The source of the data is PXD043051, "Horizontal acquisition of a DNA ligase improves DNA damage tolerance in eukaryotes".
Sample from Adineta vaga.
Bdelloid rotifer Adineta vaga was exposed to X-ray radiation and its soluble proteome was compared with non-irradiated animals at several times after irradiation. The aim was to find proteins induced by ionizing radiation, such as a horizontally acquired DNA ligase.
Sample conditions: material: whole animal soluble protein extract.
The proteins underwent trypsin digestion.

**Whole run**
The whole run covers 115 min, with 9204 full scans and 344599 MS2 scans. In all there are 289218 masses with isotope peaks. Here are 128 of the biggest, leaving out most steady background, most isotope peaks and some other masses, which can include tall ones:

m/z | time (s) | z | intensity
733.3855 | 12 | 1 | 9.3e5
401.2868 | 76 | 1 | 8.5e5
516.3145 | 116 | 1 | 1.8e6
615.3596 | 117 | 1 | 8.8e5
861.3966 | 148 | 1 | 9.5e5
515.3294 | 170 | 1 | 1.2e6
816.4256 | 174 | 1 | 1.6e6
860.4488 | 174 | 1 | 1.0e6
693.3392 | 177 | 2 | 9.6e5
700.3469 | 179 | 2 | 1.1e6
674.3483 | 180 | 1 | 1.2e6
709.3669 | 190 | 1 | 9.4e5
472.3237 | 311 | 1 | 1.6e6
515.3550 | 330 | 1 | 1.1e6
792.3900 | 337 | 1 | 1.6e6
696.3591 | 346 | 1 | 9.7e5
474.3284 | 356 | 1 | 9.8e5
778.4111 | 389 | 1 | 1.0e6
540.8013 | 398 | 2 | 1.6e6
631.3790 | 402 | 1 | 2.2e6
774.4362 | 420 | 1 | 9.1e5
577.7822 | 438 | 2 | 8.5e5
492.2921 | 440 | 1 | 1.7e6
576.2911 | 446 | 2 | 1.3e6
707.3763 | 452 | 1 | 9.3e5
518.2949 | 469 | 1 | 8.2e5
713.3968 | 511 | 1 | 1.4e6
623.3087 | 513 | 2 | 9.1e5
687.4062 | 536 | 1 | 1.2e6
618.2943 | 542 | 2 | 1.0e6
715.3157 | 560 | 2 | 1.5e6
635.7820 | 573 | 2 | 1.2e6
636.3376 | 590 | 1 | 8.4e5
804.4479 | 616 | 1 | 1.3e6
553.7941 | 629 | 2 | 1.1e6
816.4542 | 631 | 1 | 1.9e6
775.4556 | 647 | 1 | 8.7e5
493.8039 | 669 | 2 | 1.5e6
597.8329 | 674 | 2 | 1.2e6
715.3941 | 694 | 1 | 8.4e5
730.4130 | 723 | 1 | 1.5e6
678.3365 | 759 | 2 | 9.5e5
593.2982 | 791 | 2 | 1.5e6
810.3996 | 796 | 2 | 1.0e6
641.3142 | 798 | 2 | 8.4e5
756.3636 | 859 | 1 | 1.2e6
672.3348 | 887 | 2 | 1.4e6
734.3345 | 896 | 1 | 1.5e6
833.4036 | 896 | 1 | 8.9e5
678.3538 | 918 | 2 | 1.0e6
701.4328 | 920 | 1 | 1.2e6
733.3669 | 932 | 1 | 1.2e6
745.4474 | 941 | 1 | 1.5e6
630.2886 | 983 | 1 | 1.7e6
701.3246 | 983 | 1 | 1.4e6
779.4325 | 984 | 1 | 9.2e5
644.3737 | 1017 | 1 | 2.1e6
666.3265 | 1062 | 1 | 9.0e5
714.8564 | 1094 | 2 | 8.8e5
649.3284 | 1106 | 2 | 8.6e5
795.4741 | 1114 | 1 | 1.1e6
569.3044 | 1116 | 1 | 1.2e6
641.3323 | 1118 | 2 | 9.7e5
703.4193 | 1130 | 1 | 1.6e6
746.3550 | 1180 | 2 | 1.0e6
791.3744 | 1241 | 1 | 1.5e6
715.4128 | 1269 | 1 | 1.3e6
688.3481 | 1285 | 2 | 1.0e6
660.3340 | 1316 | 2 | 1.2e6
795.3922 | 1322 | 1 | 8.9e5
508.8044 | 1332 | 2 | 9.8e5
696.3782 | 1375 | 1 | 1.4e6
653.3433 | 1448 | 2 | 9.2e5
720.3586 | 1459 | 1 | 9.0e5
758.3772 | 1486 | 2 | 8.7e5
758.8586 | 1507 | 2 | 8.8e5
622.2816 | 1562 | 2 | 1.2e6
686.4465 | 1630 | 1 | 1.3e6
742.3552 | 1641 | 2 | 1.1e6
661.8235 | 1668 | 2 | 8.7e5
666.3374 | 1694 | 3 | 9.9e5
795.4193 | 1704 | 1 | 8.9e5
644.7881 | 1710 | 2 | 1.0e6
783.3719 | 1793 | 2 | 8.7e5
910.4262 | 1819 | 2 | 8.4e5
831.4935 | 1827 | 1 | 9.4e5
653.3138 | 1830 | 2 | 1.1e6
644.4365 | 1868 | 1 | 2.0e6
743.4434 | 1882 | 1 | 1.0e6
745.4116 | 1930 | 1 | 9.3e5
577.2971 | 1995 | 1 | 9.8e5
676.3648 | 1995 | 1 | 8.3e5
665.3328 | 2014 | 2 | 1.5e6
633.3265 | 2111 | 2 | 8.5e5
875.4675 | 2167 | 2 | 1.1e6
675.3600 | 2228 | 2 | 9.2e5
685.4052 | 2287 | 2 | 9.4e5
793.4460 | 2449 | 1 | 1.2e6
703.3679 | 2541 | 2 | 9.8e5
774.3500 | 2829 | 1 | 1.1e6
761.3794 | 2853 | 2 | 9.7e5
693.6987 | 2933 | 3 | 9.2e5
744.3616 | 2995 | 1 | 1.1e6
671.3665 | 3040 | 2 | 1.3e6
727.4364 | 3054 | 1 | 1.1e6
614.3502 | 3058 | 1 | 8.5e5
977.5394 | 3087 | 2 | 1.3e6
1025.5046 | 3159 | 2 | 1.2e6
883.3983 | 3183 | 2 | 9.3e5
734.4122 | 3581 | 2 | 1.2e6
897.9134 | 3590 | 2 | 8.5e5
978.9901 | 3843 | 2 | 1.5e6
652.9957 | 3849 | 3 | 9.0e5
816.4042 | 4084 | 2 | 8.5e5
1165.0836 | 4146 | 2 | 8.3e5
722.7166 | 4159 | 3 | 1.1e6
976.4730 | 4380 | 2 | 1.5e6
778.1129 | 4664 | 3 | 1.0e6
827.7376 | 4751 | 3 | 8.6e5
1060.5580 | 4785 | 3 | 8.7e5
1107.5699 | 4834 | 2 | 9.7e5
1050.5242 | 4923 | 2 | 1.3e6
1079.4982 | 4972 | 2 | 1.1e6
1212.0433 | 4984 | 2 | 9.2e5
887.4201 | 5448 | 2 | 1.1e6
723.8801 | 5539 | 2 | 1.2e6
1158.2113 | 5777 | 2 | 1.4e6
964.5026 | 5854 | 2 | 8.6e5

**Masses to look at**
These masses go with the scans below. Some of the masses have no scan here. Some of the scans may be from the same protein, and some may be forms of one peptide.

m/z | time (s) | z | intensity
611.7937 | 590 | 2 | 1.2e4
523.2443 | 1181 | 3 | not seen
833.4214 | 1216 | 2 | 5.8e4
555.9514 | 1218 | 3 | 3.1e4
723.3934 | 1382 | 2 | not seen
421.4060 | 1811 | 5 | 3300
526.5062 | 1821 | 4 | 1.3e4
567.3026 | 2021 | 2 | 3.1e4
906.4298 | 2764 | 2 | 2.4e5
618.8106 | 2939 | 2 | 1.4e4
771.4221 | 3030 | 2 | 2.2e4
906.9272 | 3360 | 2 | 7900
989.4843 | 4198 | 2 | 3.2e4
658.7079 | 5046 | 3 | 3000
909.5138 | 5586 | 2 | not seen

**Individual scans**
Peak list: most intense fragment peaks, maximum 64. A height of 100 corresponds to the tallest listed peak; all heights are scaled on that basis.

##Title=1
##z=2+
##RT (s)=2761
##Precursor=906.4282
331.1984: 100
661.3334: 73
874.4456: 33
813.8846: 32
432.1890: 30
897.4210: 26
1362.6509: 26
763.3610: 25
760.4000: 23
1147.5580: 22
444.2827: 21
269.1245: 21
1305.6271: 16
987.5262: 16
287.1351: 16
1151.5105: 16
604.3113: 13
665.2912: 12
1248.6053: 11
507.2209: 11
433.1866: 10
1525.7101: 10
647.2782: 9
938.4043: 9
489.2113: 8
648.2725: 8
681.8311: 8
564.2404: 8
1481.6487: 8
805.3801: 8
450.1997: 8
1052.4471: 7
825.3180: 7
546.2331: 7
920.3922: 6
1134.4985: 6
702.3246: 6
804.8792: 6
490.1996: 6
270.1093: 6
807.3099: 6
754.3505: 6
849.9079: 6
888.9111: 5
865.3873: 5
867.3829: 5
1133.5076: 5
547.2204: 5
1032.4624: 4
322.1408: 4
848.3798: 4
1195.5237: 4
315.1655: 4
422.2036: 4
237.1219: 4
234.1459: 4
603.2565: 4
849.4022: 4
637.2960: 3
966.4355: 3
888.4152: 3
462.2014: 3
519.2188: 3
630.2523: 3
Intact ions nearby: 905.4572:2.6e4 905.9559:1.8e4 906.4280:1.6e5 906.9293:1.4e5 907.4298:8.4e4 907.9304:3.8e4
Top candidate: NATYGGTC(+57.02)LNVGC(+57.02)IPSK (confidence 99%)
Matched peaks: 234.1459 (y2) | 269.1245 (b3-H2O) | 270.1093 (b3-NH3) | 287.1351 (b3) | 322.1408 (int TYG) | 331.1984 (y3) | 422.2036 (a4) | 432.1890 (b4-H2O) | 444.2827 (y4) | 450.1997 (b4) | 489.2113 (b5-H2O) | 490.1996 (b5-NH3) | 507.2209 (b5) | 546.2331 (b6-H2O) | 547.2204 (b6-NH3) | 564.2404 (b6) | 604.3113 (y5) | 637.2960 (a7) | 647.2782 (b7-H2O) | 661.3334 (y6) | 665.2912 (b7) | 681.8311 (y13(2+)) | 754.3505 (y14-H2O(2+)) | 760.4000 (y7) | 763.3610 (y14(2+)) | 804.8792 (y15-H2O(2+)) | 805.3801 (y15-NH3(2+)) | 807.3099 (b8-H2O) | 813.8846 (y15(2+)) | 825.3180 (b8) | 849.4022 (y16(2+)) | 849.9079 (y16(2+) isotope) | 874.4456 (y8) | 897.4210 (precursor-H2O(2+)) | 920.3922 (b9-H2O) | 938.4043 (b9) | 987.5262 (y9) | 1052.4471 (b10) | 1133.5076 (b11-H2O) | 1134.4985 (b11-NH3) | 1147.5580 (y10) | 1151.5105 (b11) | 1248.6053 (y11) | 1305.6271 (y12) | 1362.6509 (y13) | 1481.6487 (b14) | 1525.7101 (y14)

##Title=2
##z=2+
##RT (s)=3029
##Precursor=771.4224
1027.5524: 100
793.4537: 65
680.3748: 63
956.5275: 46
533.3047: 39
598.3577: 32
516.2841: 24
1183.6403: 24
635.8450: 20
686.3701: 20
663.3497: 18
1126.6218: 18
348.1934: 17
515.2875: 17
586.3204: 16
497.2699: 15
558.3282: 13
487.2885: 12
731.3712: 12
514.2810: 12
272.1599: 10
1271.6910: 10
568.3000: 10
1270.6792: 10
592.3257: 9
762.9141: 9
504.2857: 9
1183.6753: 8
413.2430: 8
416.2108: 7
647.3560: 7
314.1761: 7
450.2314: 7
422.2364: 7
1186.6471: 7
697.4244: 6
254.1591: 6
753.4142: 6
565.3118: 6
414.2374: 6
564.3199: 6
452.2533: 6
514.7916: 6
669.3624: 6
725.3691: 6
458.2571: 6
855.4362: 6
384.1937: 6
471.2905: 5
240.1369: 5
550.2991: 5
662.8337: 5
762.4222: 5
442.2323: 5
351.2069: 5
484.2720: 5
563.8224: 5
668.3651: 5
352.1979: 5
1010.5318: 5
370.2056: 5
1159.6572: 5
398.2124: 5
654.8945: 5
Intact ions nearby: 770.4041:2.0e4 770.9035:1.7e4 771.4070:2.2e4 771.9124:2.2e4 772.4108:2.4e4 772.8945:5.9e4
Top candidate: GLTSGVAYLFK(+57.02)SNK (confidence 85%); other (confidence 15%)
Matched peaks: 272.1599 (b3) | 348.1934 (y3) | 416.2108 (b5) | 487.2885 (a6) | 497.2699 (b6-H2O) | 514.2810 (y8(2+)) | 515.2875 (b6) | 516.2841 (y4-NH3) | 533.3047 (y4) | 558.3282 (a7) | 563.8224 (y9(2+)) | 564.3199 (y9(2+) isotope) | 568.3000 (b7-H2O) | 586.3204 (b7) | 592.3257 (y10(2+)) | 635.8450 (y11(2+)) | 663.3497 (y5-NH3) | 680.3748 (y5) | 686.3701 (y12(2+)) | 731.3712 (b8-H2O) | 762.4222 (precursor-H2O(2+)) | 762.9141 (precursor-NH3(2+)) | 793.4537 (y6) | 956.5275 (y7) | 1010.5318 (y8-NH3) | 1027.5524 (y8) | 1126.6218 (y9) | 1183.6403 (y10) | 1270.6792 (y11) | 1271.6910 (y11 isotope)

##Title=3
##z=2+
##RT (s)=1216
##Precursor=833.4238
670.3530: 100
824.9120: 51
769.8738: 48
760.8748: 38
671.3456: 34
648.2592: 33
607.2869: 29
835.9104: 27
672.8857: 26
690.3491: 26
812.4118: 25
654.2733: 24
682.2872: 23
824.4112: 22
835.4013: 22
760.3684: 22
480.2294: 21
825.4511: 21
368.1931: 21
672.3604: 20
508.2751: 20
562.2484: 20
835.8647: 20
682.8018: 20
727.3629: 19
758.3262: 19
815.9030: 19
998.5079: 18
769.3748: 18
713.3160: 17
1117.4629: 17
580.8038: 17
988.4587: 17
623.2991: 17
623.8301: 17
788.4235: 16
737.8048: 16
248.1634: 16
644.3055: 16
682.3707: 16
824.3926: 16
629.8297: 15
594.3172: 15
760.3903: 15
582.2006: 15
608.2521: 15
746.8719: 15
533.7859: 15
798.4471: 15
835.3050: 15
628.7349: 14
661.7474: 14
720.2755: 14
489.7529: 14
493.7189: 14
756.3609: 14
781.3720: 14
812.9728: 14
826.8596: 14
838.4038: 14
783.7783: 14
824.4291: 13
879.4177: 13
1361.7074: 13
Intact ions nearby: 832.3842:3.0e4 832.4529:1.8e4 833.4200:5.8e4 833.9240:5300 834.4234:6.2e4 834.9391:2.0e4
Top candidate: GRIEVDKNFQTAC(+57.02)K (confidence 90%)
Matched peaks: 594.3172 (b10(2+)) | 607.2869 (y5) | 670.3530 (b6) | 671.3456 (b12-H2O(2+)) | 760.3684 (b13(2+)) | 760.8748 (b13(2+) isotope) | 798.4471 (b7) | 824.4112 (precursor-H2O(2+)) | 824.9120 (precursor-NH3(2+))

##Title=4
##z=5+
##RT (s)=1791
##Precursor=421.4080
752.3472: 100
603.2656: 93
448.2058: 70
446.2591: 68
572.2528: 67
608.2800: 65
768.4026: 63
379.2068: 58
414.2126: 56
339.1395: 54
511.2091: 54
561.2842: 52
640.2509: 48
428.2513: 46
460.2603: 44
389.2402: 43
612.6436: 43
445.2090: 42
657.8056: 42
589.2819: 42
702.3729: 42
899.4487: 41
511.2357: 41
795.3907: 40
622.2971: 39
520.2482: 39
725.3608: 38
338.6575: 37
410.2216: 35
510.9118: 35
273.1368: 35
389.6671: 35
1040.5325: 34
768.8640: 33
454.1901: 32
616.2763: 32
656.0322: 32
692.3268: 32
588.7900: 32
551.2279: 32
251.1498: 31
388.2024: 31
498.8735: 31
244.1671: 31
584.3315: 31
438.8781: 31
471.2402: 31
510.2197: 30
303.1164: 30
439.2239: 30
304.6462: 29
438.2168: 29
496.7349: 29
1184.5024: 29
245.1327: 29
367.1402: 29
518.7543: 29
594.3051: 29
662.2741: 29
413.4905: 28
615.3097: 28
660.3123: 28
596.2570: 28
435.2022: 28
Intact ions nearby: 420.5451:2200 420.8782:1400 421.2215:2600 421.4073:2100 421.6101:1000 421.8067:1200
Top candidate: AMLHNSHLYHMANHGELK (confidence 90%)
Matched peaks: 339.1395 (int HNS) | 389.2402 (y3) | 414.2126 (int HLY) | 428.2513 (y4-H2O) | 438.2168 (y11(3+)) | 446.2591 (y4) | 454.1901 (int HMAN) | 518.7543 (y9(2+)) | 572.2528 (b15(3+)) | 725.3608 (y12(2+)) | 752.3472 (b13-NH3(2+)) | 768.4026 (y7) | 768.8640 (y13(2+)) | 899.4487 (y8)

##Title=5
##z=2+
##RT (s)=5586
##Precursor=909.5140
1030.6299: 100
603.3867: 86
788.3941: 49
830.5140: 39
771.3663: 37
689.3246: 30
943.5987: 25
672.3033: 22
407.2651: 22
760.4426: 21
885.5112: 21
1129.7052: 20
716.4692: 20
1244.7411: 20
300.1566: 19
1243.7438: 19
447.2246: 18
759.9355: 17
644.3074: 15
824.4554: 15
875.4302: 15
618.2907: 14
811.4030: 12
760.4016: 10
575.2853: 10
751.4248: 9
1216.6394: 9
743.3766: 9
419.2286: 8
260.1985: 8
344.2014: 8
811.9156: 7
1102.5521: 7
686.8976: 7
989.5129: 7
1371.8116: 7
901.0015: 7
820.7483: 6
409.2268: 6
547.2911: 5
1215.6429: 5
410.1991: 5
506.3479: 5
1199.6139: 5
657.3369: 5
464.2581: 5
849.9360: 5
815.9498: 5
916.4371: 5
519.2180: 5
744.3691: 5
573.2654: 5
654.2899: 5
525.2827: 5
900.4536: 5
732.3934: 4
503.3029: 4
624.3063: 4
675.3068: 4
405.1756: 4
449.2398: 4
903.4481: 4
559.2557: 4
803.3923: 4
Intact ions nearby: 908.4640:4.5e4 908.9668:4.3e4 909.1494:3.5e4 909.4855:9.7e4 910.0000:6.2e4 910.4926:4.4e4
Top candidate: GIEFQNVSLNLPVFLK (confidence 99%)
Matched peaks: 260.1985 (y2) | 300.1566 (b3) | 405.1756 (int EFQ) | 407.2651 (y3) | 419.2286 (a4) | 447.2246 (b4) | 519.2180 (int EFQN) | 547.2911 (a5) | 575.2853 (b5) | 603.3867 (y5) | 672.3033 (b6-NH3) | 689.3246 (b6) | 716.4692 (y6) | 751.4248 (y13-NH3(2+)) | 759.9355 (y13(2+)) | 760.4016 (a7) | 760.4426 (y13(2+) isotope) | 771.3663 (b7-NH3) | 788.3941 (b7) | 815.9498 (y14-NH3(2+)) | 824.4554 (y14(2+)) | 830.5140 (y7) | 875.4302 (b8) | 901.0015 (precursor-NH3(2+)) | 943.5987 (y8) | 1030.6299 (y9) | 1102.5521 (b10) | 1129.7052 (y10) | 1215.6429 (b11) | 1243.7438 (y11) | 1244.7411 (y11 isotope) | 1371.8116 (y12)

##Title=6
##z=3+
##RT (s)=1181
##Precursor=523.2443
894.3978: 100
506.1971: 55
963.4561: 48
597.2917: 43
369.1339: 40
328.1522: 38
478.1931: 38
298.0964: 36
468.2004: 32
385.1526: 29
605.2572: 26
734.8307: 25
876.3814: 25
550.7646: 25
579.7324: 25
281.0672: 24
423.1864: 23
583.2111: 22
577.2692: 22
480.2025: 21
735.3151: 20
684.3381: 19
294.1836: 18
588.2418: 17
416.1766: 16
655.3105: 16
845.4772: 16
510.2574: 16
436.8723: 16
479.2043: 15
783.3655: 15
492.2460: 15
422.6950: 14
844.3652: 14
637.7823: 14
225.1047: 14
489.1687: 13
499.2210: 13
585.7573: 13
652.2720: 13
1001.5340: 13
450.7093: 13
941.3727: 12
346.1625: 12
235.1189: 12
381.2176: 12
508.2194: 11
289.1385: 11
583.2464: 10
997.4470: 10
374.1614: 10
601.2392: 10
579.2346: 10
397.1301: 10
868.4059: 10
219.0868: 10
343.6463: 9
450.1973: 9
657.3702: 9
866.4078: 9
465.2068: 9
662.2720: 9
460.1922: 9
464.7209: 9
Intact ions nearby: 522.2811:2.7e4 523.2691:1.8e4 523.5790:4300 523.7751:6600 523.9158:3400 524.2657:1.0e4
Top candidate: VC(+57.02)HAHPT(-18.01)WSESFK (confidence 90%)
Matched peaks: 294.1836 (y2) | 346.1625 (int HAH) | 369.1339 (int C(+57.02)HA) | 381.2176 (y3) | 450.1973 (b4-H2O) | 468.2004 (b4) | 492.2460 (y4-H2O) | 506.1971 (int C(+57.02)HAH) | 510.2574 (y4) | 550.7646 (y9(2+)) | 577.2692 (y10-H2O(2+)) | 597.2917 (y5) | 605.2572 (b5) | 637.7823 (b11(2+)) | 734.8307 (y12(2+)) | 783.3655 (y6) | 866.4078 (y7) | 963.4561 (y8)

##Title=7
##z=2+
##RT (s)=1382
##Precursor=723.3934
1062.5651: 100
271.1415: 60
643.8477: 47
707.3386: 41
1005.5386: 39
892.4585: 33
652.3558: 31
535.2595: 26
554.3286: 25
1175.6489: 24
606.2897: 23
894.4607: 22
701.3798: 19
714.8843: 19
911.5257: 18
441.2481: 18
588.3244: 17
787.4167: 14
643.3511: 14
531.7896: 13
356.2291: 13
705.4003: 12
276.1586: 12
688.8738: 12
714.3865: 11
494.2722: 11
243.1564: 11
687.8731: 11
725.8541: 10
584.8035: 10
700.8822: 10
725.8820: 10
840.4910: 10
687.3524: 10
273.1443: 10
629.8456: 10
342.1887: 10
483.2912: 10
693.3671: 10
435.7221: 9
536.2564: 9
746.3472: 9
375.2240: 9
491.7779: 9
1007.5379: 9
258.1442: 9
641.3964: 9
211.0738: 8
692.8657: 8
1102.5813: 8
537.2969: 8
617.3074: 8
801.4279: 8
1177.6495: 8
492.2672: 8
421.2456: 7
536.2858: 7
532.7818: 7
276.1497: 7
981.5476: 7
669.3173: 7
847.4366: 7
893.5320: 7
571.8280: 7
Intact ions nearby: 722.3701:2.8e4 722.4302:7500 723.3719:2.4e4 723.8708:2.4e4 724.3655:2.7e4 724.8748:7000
Top candidate: AAQLGLK(+57.02)TAC(+57.02)VEK (confidence 90%)
Matched peaks: 258.1442 (y2-H2O) | 271.1415 (b3) | 276.1586 (y2) | 356.2291 (int GLK(+57.02)) | 375.2240 (y3) | 441.2481 (b5) | 494.2722 (y8-H2O(2+)) | 531.7896 (y9(2+)) | 535.2595 (y4) | 536.2858 (b10(2+)) | 537.2969 (b6-NH3) | 554.3286 (b6) | 588.3244 (y10(2+)) | 606.2897 (y5) | 643.3511 (y11-H2O(2+)) | 643.8477 (y11-NH3(2+)) | 652.3558 (y11(2+)) | 687.8731 (y12(2+)) | 707.3386 (y6) | 714.3865 (precursor-H2O(2+)) | 714.8843 (precursor-NH3(2+)) | 840.4910 (b8) | 892.4585 (y7) | 893.5320 (b9-H2O) | 911.5257 (b9) | 1005.5386 (y8) | 1062.5651 (y9) | 1175.6489 (y10)

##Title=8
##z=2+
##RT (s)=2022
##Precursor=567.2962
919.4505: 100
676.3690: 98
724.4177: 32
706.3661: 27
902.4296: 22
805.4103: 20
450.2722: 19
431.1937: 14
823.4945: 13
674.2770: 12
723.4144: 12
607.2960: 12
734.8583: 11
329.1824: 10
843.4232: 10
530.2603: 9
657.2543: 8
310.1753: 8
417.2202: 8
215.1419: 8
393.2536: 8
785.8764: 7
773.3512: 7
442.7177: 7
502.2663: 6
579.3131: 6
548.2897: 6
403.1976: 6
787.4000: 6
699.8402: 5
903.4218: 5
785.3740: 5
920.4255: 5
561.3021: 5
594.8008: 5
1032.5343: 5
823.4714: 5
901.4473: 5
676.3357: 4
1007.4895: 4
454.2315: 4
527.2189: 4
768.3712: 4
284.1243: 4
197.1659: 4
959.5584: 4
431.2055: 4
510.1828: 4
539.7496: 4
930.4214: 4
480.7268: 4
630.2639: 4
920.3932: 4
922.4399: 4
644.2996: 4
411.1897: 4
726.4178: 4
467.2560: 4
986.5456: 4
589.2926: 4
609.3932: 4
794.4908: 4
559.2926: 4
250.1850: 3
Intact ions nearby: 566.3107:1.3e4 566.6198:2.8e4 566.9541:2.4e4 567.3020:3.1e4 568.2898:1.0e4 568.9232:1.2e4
Top candidate: TINEPEGFVK (confidence 99%)
Matched peaks: 215.1419 (b2) | 284.1243 (int PEG) | 329.1824 (b3) | 393.2536 (y3) | 431.1937 (int PEGF) | 450.2722 (y4) | 454.2315 (int INEP) | 530.2603 (int PEGFV) | 561.3021 (y5-H2O) | 579.3131 (y5) | 676.3690 (y6) | 787.4000 (y7-H2O) | 805.4103 (y7) | 901.4473 (y8-H2O) | 902.4296 (y8-NH3) | 919.4505 (y8) | 1032.5343 (y9)

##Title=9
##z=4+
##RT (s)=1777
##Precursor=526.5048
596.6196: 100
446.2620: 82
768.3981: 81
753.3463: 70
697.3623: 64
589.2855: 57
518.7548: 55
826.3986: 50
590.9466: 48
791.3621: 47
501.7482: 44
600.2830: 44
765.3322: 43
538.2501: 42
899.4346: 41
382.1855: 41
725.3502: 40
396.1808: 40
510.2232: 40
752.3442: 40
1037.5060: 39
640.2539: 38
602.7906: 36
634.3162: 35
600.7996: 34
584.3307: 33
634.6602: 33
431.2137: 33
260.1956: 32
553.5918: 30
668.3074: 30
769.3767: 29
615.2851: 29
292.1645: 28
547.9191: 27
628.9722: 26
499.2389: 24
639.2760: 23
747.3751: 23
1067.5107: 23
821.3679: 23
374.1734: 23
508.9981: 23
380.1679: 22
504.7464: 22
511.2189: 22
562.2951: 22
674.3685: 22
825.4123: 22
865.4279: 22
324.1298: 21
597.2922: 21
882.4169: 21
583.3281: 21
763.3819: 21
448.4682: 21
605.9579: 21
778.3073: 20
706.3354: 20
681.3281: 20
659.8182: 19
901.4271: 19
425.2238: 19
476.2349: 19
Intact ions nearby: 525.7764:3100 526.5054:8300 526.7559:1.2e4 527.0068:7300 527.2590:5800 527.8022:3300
The same neutral mass as scan 4, in a different charge state and at about the same time. Shared peaks include that scan's y4, y7, y8, y9(2+) and y12(2+).
Top candidate: AMLHNSHLYHMANHGELK (confidence 99%)
Matched peaks: 260.1956 (y2) | 292.1645 (y5(2+)) | 324.1298 (int HGE) | 380.1679 (int ANHG) | 396.1808 (b7(2+)) | 446.2620 (y4) | 518.7548 (y9(2+)) | 583.3281 (y5) | 596.6196 (y15(3+)) | 600.2830 (y10(2+)) | 602.7906 (b10(2+)) | 615.2851 (b16(3+)) | 634.3162 (y16(3+)) | 668.3074 (b11(2+)) | 697.3623 (y6) | 725.3502 (y12(2+)) | 752.3442 (b13-NH3(2+)) | 768.3981 (y7) | 791.3621 (b7) | 882.4169 (y8-NH3) | 899.4346 (y8) | 1067.5107 (b9)

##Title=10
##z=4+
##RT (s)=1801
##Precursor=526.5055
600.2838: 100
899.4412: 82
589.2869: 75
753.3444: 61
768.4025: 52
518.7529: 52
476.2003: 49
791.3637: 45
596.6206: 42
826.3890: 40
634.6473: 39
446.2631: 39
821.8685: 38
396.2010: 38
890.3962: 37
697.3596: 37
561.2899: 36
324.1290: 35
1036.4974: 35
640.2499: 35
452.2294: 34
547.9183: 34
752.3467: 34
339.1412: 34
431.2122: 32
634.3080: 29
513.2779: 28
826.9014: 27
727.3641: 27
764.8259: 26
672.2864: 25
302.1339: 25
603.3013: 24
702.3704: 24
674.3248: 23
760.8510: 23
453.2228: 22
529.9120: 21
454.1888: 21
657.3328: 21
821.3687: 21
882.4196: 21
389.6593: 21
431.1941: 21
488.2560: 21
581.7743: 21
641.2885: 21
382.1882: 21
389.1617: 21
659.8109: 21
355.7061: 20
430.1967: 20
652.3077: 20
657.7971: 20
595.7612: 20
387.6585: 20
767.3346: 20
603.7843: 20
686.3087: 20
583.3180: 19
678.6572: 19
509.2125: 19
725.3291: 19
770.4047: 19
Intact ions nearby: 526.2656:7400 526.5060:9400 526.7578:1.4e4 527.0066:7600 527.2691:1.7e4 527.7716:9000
Same precursor as scan 9 and at about the same time. Shared peaks include that scan's y5, y6, y7, y8, y9(2+), y10(2+), y15(3+) and y16(3+).
Top candidate: AMLHNSHLYHMANHGELK (confidence 99%)
Matched peaks: 324.1290 (int HGE) | 339.1412 (int HNS) | 382.1882 (int MLH) | 446.2631 (y4) | 453.2228 (b4) | 454.1888 (int HMAN) | 476.2003 (int HNSH) | 518.7529 (y9(2+)) | 583.3180 (y5) | 596.6206 (y15(3+)) | 600.2838 (y10(2+)) | 634.3080 (y16(3+)) | 634.6473 (y16(3+) isotope) | 697.3596 (y6) | 752.3467 (b13-NH3(2+)) | 760.8510 (b13(2+)) | 768.4025 (y7) | 791.3637 (b7) | 882.4196 (y8-NH3) | 899.4412 (y8) | 1036.4974 (y9)

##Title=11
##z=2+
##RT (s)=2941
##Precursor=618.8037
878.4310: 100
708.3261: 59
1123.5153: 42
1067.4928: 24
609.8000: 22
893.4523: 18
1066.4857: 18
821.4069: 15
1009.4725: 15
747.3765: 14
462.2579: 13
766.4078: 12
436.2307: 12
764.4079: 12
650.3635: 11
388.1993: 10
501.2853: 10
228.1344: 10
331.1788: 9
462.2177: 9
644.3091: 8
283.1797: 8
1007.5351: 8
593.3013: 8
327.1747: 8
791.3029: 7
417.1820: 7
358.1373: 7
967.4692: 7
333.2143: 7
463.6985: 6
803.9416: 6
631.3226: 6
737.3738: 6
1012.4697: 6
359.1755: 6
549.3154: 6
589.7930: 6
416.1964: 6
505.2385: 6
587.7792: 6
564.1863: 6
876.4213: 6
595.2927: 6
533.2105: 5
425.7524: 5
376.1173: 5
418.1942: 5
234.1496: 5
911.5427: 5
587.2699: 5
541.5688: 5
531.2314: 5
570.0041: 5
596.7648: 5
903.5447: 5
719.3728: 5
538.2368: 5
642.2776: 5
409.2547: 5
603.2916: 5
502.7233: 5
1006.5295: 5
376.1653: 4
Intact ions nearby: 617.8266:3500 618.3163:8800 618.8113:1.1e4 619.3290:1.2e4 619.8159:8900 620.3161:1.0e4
Top candidate: IGGMGIDMEVSK (confidence 99%)
Matched peaks: 228.1344 (b3) | 331.1788 (a4) | 333.2143 (y3) | 359.1755 (b4) | 376.1173 (int DME) | 388.1993 (a5) | 416.1964 (b5) | 417.1820 (int MGID) | 462.2579 (y4) | 505.2385 (y9(2+)) | 593.3013 (y5) | 609.8000 (precursor-H2O(2+)) | 644.3091 (b7) | 708.3261 (y6) | 821.4069 (y7) | 878.4310 (y8) | 1009.4725 (y9) | 1066.4857 (y10) | 1067.4928 (y10 isotope) | 1123.5153 (y11)

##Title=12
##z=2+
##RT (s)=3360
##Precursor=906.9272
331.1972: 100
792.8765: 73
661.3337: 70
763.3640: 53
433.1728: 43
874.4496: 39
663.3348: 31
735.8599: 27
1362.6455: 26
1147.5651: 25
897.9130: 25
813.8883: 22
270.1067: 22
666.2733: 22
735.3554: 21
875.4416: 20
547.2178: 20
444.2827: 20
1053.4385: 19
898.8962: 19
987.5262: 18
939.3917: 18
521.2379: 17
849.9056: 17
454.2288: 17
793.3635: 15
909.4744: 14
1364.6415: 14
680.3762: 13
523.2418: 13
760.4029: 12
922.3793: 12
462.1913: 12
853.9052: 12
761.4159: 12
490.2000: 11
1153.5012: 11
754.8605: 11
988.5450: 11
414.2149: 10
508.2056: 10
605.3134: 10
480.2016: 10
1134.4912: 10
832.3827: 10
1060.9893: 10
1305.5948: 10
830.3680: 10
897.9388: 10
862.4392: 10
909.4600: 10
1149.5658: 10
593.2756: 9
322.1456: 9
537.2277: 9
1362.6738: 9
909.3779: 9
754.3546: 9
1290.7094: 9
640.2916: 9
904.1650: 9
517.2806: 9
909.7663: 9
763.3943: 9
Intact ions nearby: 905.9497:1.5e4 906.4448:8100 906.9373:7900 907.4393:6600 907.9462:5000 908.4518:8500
Against scan 1, this peptide measures about 1.00 Da heavier. Shared peaks include scan 1's y6, y7, y8, y9, y10, y13, y14(2+) and y15(2+). Moved by the same mass: that scan's b7 to 666.2733, b9 to 939.3917, b10 to 1053.4385.
Top candidate: N(+0.98)ATYGGTC(+57.02)LNVGC(+57.02)IPSK (confidence 90%)
Matched peaks: 270.1067 (b3-H2O) | 331.1972 (y3) | 433.1728 (b4-H2O) | 444.2827 (y4) | 490.2000 (b5-H2O) | 508.2056 (b5) | 547.2178 (b6-H2O) | 661.3337 (y6) | 666.2733 (b7) | 754.3546 (y14-H2O(2+)) | 754.8605 (y14-NH3(2+)) | 760.4029 (y7) | 763.3640 (y14(2+)) | 813.8883 (y15(2+)) | 874.4496 (y8) | 897.9130 (precursor-H2O(2+)) | 939.3917 (b9) | 987.5262 (y9) | 1053.4385 (b10) | 1134.4912 (b11-H2O) | 1147.5651 (y10) | 1362.6455 (y13)

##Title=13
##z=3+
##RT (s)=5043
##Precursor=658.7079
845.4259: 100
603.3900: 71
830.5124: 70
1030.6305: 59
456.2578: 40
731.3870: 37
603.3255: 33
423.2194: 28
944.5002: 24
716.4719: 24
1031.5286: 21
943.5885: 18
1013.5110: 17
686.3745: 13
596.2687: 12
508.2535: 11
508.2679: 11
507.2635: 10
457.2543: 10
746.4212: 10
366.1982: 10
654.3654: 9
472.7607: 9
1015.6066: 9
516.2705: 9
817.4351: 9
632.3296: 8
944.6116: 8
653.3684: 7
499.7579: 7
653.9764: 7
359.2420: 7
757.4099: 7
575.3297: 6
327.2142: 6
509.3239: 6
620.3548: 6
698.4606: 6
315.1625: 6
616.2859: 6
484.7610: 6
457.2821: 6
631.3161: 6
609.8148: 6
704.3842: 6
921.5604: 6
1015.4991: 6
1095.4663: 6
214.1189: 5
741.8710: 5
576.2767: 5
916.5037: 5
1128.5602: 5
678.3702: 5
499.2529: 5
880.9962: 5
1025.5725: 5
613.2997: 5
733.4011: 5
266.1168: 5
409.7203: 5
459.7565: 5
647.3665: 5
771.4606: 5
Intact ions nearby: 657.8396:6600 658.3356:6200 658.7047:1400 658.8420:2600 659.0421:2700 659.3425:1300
Relative to scan 5, the neutral mass is about 156.09 Da heavier. The peaks in common include that scan's y5, y6, y7, y8 and y9. Shifted by that mass: scan 5's b4 to 603.3255 (b5 here), b5 to 731.3870 (b6 here), b6 to 845.4259 (b7 here), b7 to 944.5002 (b8 here), b8 to 1031.5286 (b9 here).
Top candidate: RGIEFQNVSLNLPVFLK (confidence 99%)
Matched peaks: 214.1189 (int NV) | 327.2142 (b3) | 366.1982 (b6(2+)) | 423.2194 (b7(2+)) | 456.2578 (b4) | 457.2821 (int LPVF) | 507.2635 (b9-H2O(2+)) | 516.2705 (b9(2+)) | 575.3297 (a5) | 603.3255 (b5) | 603.3900 (y5) | 686.3745 (b12(2+)) | 716.4719 (y6) | 731.3870 (b6) | 817.4351 (a7) | 830.5124 (y7) | 845.4259 (b7) | 880.9962 (y15(2+)) | 916.5037 (a8) | 943.5885 (y8) | 944.5002 (b8) | 1013.5110 (b9-H2O) | 1030.6305 (y9) | 1031.5286 (b9)

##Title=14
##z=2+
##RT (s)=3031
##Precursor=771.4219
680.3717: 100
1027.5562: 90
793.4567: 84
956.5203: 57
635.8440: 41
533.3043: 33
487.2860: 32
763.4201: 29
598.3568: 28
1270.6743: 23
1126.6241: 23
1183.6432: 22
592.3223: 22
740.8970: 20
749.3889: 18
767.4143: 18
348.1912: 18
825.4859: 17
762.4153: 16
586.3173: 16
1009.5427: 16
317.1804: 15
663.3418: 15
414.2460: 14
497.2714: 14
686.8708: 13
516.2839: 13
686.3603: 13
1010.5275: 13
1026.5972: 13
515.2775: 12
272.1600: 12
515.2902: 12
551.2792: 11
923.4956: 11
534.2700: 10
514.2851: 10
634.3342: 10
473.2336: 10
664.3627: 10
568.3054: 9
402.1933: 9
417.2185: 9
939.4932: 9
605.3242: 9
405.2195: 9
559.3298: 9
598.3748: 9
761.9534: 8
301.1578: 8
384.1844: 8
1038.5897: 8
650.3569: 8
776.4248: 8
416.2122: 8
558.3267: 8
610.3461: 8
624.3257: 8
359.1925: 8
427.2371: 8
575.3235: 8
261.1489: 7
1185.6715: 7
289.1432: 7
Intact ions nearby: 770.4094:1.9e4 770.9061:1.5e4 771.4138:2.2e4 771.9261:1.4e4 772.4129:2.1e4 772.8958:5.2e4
The same precursor as scan 2 and at about the same time. The peaks in common include that scan's y8, y8(2+), y9, y10, y10(2+), y11, y11(2+) and y12(2+).
Top candidate: GLTSGVAYLFK(+57.02)SNK (confidence 85%); other (confidence 15%)
Matched peaks: 272.1600 (b3) | 348.1912 (y3) | 359.1925 (b4) | 416.2122 (b5) | 487.2860 (a6) | 497.2714 (b6-H2O) | 514.2851 (y8(2+)) | 515.2775 (b6) | 515.2902 (y4-H2O) | 516.2839 (y4-NH3) | 533.3043 (y4) | 534.2700 (int FK(+57.02)SN) | 558.3267 (a7) | 568.3054 (b7-H2O) | 586.3173 (b7) | 592.3223 (y10(2+)) | 635.8440 (y11(2+)) | 663.3418 (y5-NH3) | 680.3717 (y5) | 686.3603 (y12(2+)) | 749.3889 (b8) | 762.4153 (precursor-H2O(2+)) | 776.4248 (y6-NH3) | 793.4567 (y6) | 939.4932 (y7-NH3) | 956.5203 (y7) | 1009.5427 (b10) | 1010.5275 (y8-NH3) | 1027.5562 (y8) | 1126.6241 (y9) | 1183.6432 (y10) | 1270.6743 (y11)

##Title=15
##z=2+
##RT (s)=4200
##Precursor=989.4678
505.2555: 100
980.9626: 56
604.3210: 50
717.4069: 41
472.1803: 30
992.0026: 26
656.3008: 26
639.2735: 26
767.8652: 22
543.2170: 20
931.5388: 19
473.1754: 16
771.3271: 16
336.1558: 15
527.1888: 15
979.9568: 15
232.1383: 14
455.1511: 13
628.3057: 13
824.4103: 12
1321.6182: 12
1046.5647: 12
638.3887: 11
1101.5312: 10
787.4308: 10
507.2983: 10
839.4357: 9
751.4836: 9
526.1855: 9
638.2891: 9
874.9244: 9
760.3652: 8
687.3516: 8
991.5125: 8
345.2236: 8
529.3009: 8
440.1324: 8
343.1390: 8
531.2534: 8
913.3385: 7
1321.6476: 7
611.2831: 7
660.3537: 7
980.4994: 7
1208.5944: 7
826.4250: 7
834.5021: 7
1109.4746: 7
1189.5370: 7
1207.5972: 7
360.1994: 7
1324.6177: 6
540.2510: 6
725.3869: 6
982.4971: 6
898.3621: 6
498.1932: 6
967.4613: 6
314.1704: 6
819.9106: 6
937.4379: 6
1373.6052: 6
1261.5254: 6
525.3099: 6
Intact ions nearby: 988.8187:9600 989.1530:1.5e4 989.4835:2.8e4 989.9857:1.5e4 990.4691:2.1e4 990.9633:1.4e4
Top candidate: unknown

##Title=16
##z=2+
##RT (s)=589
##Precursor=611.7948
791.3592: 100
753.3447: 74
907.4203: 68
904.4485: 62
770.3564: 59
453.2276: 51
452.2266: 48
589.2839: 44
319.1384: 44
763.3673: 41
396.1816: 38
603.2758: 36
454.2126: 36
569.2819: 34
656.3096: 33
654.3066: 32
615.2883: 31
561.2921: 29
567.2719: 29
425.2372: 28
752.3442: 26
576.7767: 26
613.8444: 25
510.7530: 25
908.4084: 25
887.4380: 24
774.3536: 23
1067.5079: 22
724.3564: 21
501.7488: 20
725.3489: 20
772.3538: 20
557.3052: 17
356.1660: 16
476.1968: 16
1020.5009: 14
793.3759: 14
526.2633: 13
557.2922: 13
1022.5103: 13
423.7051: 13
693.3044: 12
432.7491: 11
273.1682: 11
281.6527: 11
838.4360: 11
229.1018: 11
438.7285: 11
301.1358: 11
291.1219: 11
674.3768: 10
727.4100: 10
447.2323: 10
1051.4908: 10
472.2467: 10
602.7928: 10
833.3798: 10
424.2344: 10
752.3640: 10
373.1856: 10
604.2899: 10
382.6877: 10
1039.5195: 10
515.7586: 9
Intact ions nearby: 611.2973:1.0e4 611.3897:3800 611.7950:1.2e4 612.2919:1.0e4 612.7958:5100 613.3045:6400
Relative to scan 9, this peptide measures about 880.42 Da lighter. The peaks in common include that scan's b7, b7(2+) and b9.
Top candidate: AMLHNSHLYH (confidence 99%)
Matched peaks: 319.1384 (y2) | 396.1816 (b7(2+)) | 452.2266 (int LHNS) | 453.2276 (b4) | 454.2126 (y7(2+)) | 476.1968 (int HNSH) | 501.7488 (y8-H2O(2+)) | 510.7530 (y8(2+)) | 567.2719 (b5) | 569.2819 (y4) | 602.7928 (precursor-H2O(2+)) | 603.2758 (precursor-NH3(2+)) | 654.3066 (b6) | 656.3096 (y5) | 752.3442 (y6-H2O) | 763.3673 (a7) | 770.3564 (y6) | 791.3592 (b7) | 904.4485 (b8) | 907.4203 (y7) | 1020.5009 (y8) | 1039.5195 (a9) | 1067.5079 (b9)

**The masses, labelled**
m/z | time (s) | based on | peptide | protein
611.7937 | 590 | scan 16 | AMLHNSHLYH | Dihydrolipoyl dehydrogenase (A0A818SA88)
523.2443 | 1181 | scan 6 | VC(+57.02)HAHPT(-18.01)WSESFK | a variant or close relative of Dihydrolipoyl dehydrogenase (A0A818SA88)
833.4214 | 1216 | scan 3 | GRIEVDKNFQTAC(+57.02)K | a variant or close relative of Dihydrolipoyl dehydrogenase (A0A818SA88)
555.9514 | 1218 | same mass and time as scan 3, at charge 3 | GRIEVDKNFQTAC(+57.02)K | a variant or close relative of Dihydrolipoyl dehydrogenase (A0A818SA88)
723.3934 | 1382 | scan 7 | AAQLGLK(+57.02)TAC(+57.02)VEK | Dihydrolipoyl dehydrogenase (A0A818SA88)
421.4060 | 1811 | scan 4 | AMLHNSHLYHMANHGELK | Dihydrolipoyl dehydrogenase (A0A818SA88)
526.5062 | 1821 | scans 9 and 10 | AMLHNSHLYHMANHGELK | Dihydrolipoyl dehydrogenase (A0A818SA88)
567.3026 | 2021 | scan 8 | TINEPEGFVK | a variant or close relative of Dihydrolipoyl dehydrogenase (A0A818SA88)
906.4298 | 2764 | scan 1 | NATYGGTC(+57.02)LNVGC(+57.02)IPSK | Dihydrolipoyl dehydrogenase (A0A818SA88)
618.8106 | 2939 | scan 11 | IGGMGIDMEVSK | a variant or close relative of Dihydrolipoyl dehydrogenase (A0A818SA88)
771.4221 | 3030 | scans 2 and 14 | GLTSGVAYLFK(+57.02)SNK | a variant or close relative of Dihydrolipoyl dehydrogenase (A0A818SA88)
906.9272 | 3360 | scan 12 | N(+0.98)ATYGGTC(+57.02)LNVGC(+57.02)IPSK | Dihydrolipoyl dehydrogenase (A0A818SA88)
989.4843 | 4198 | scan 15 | no label | -
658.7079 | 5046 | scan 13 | RGIEFQNVSLNLPVFLK | a variant or close relative of Dihydrolipoyl dehydrogenase (A0A818SA88)
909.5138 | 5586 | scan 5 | GIEFQNVSLNLPVFLK | a variant or close relative of Dihydrolipoyl dehydrogenase (A0A818SA88)

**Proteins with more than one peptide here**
- Scans 1, 2, 3, 4, 5, 6, 7, 8, 9, 10, 11, 12, 13, 14 and 16: 11 peptides of Dihydrolipoyl dehydrogenase (OXD698_LOCUS9951, A0A818SA88, Adineta steineri) or of its close relatives.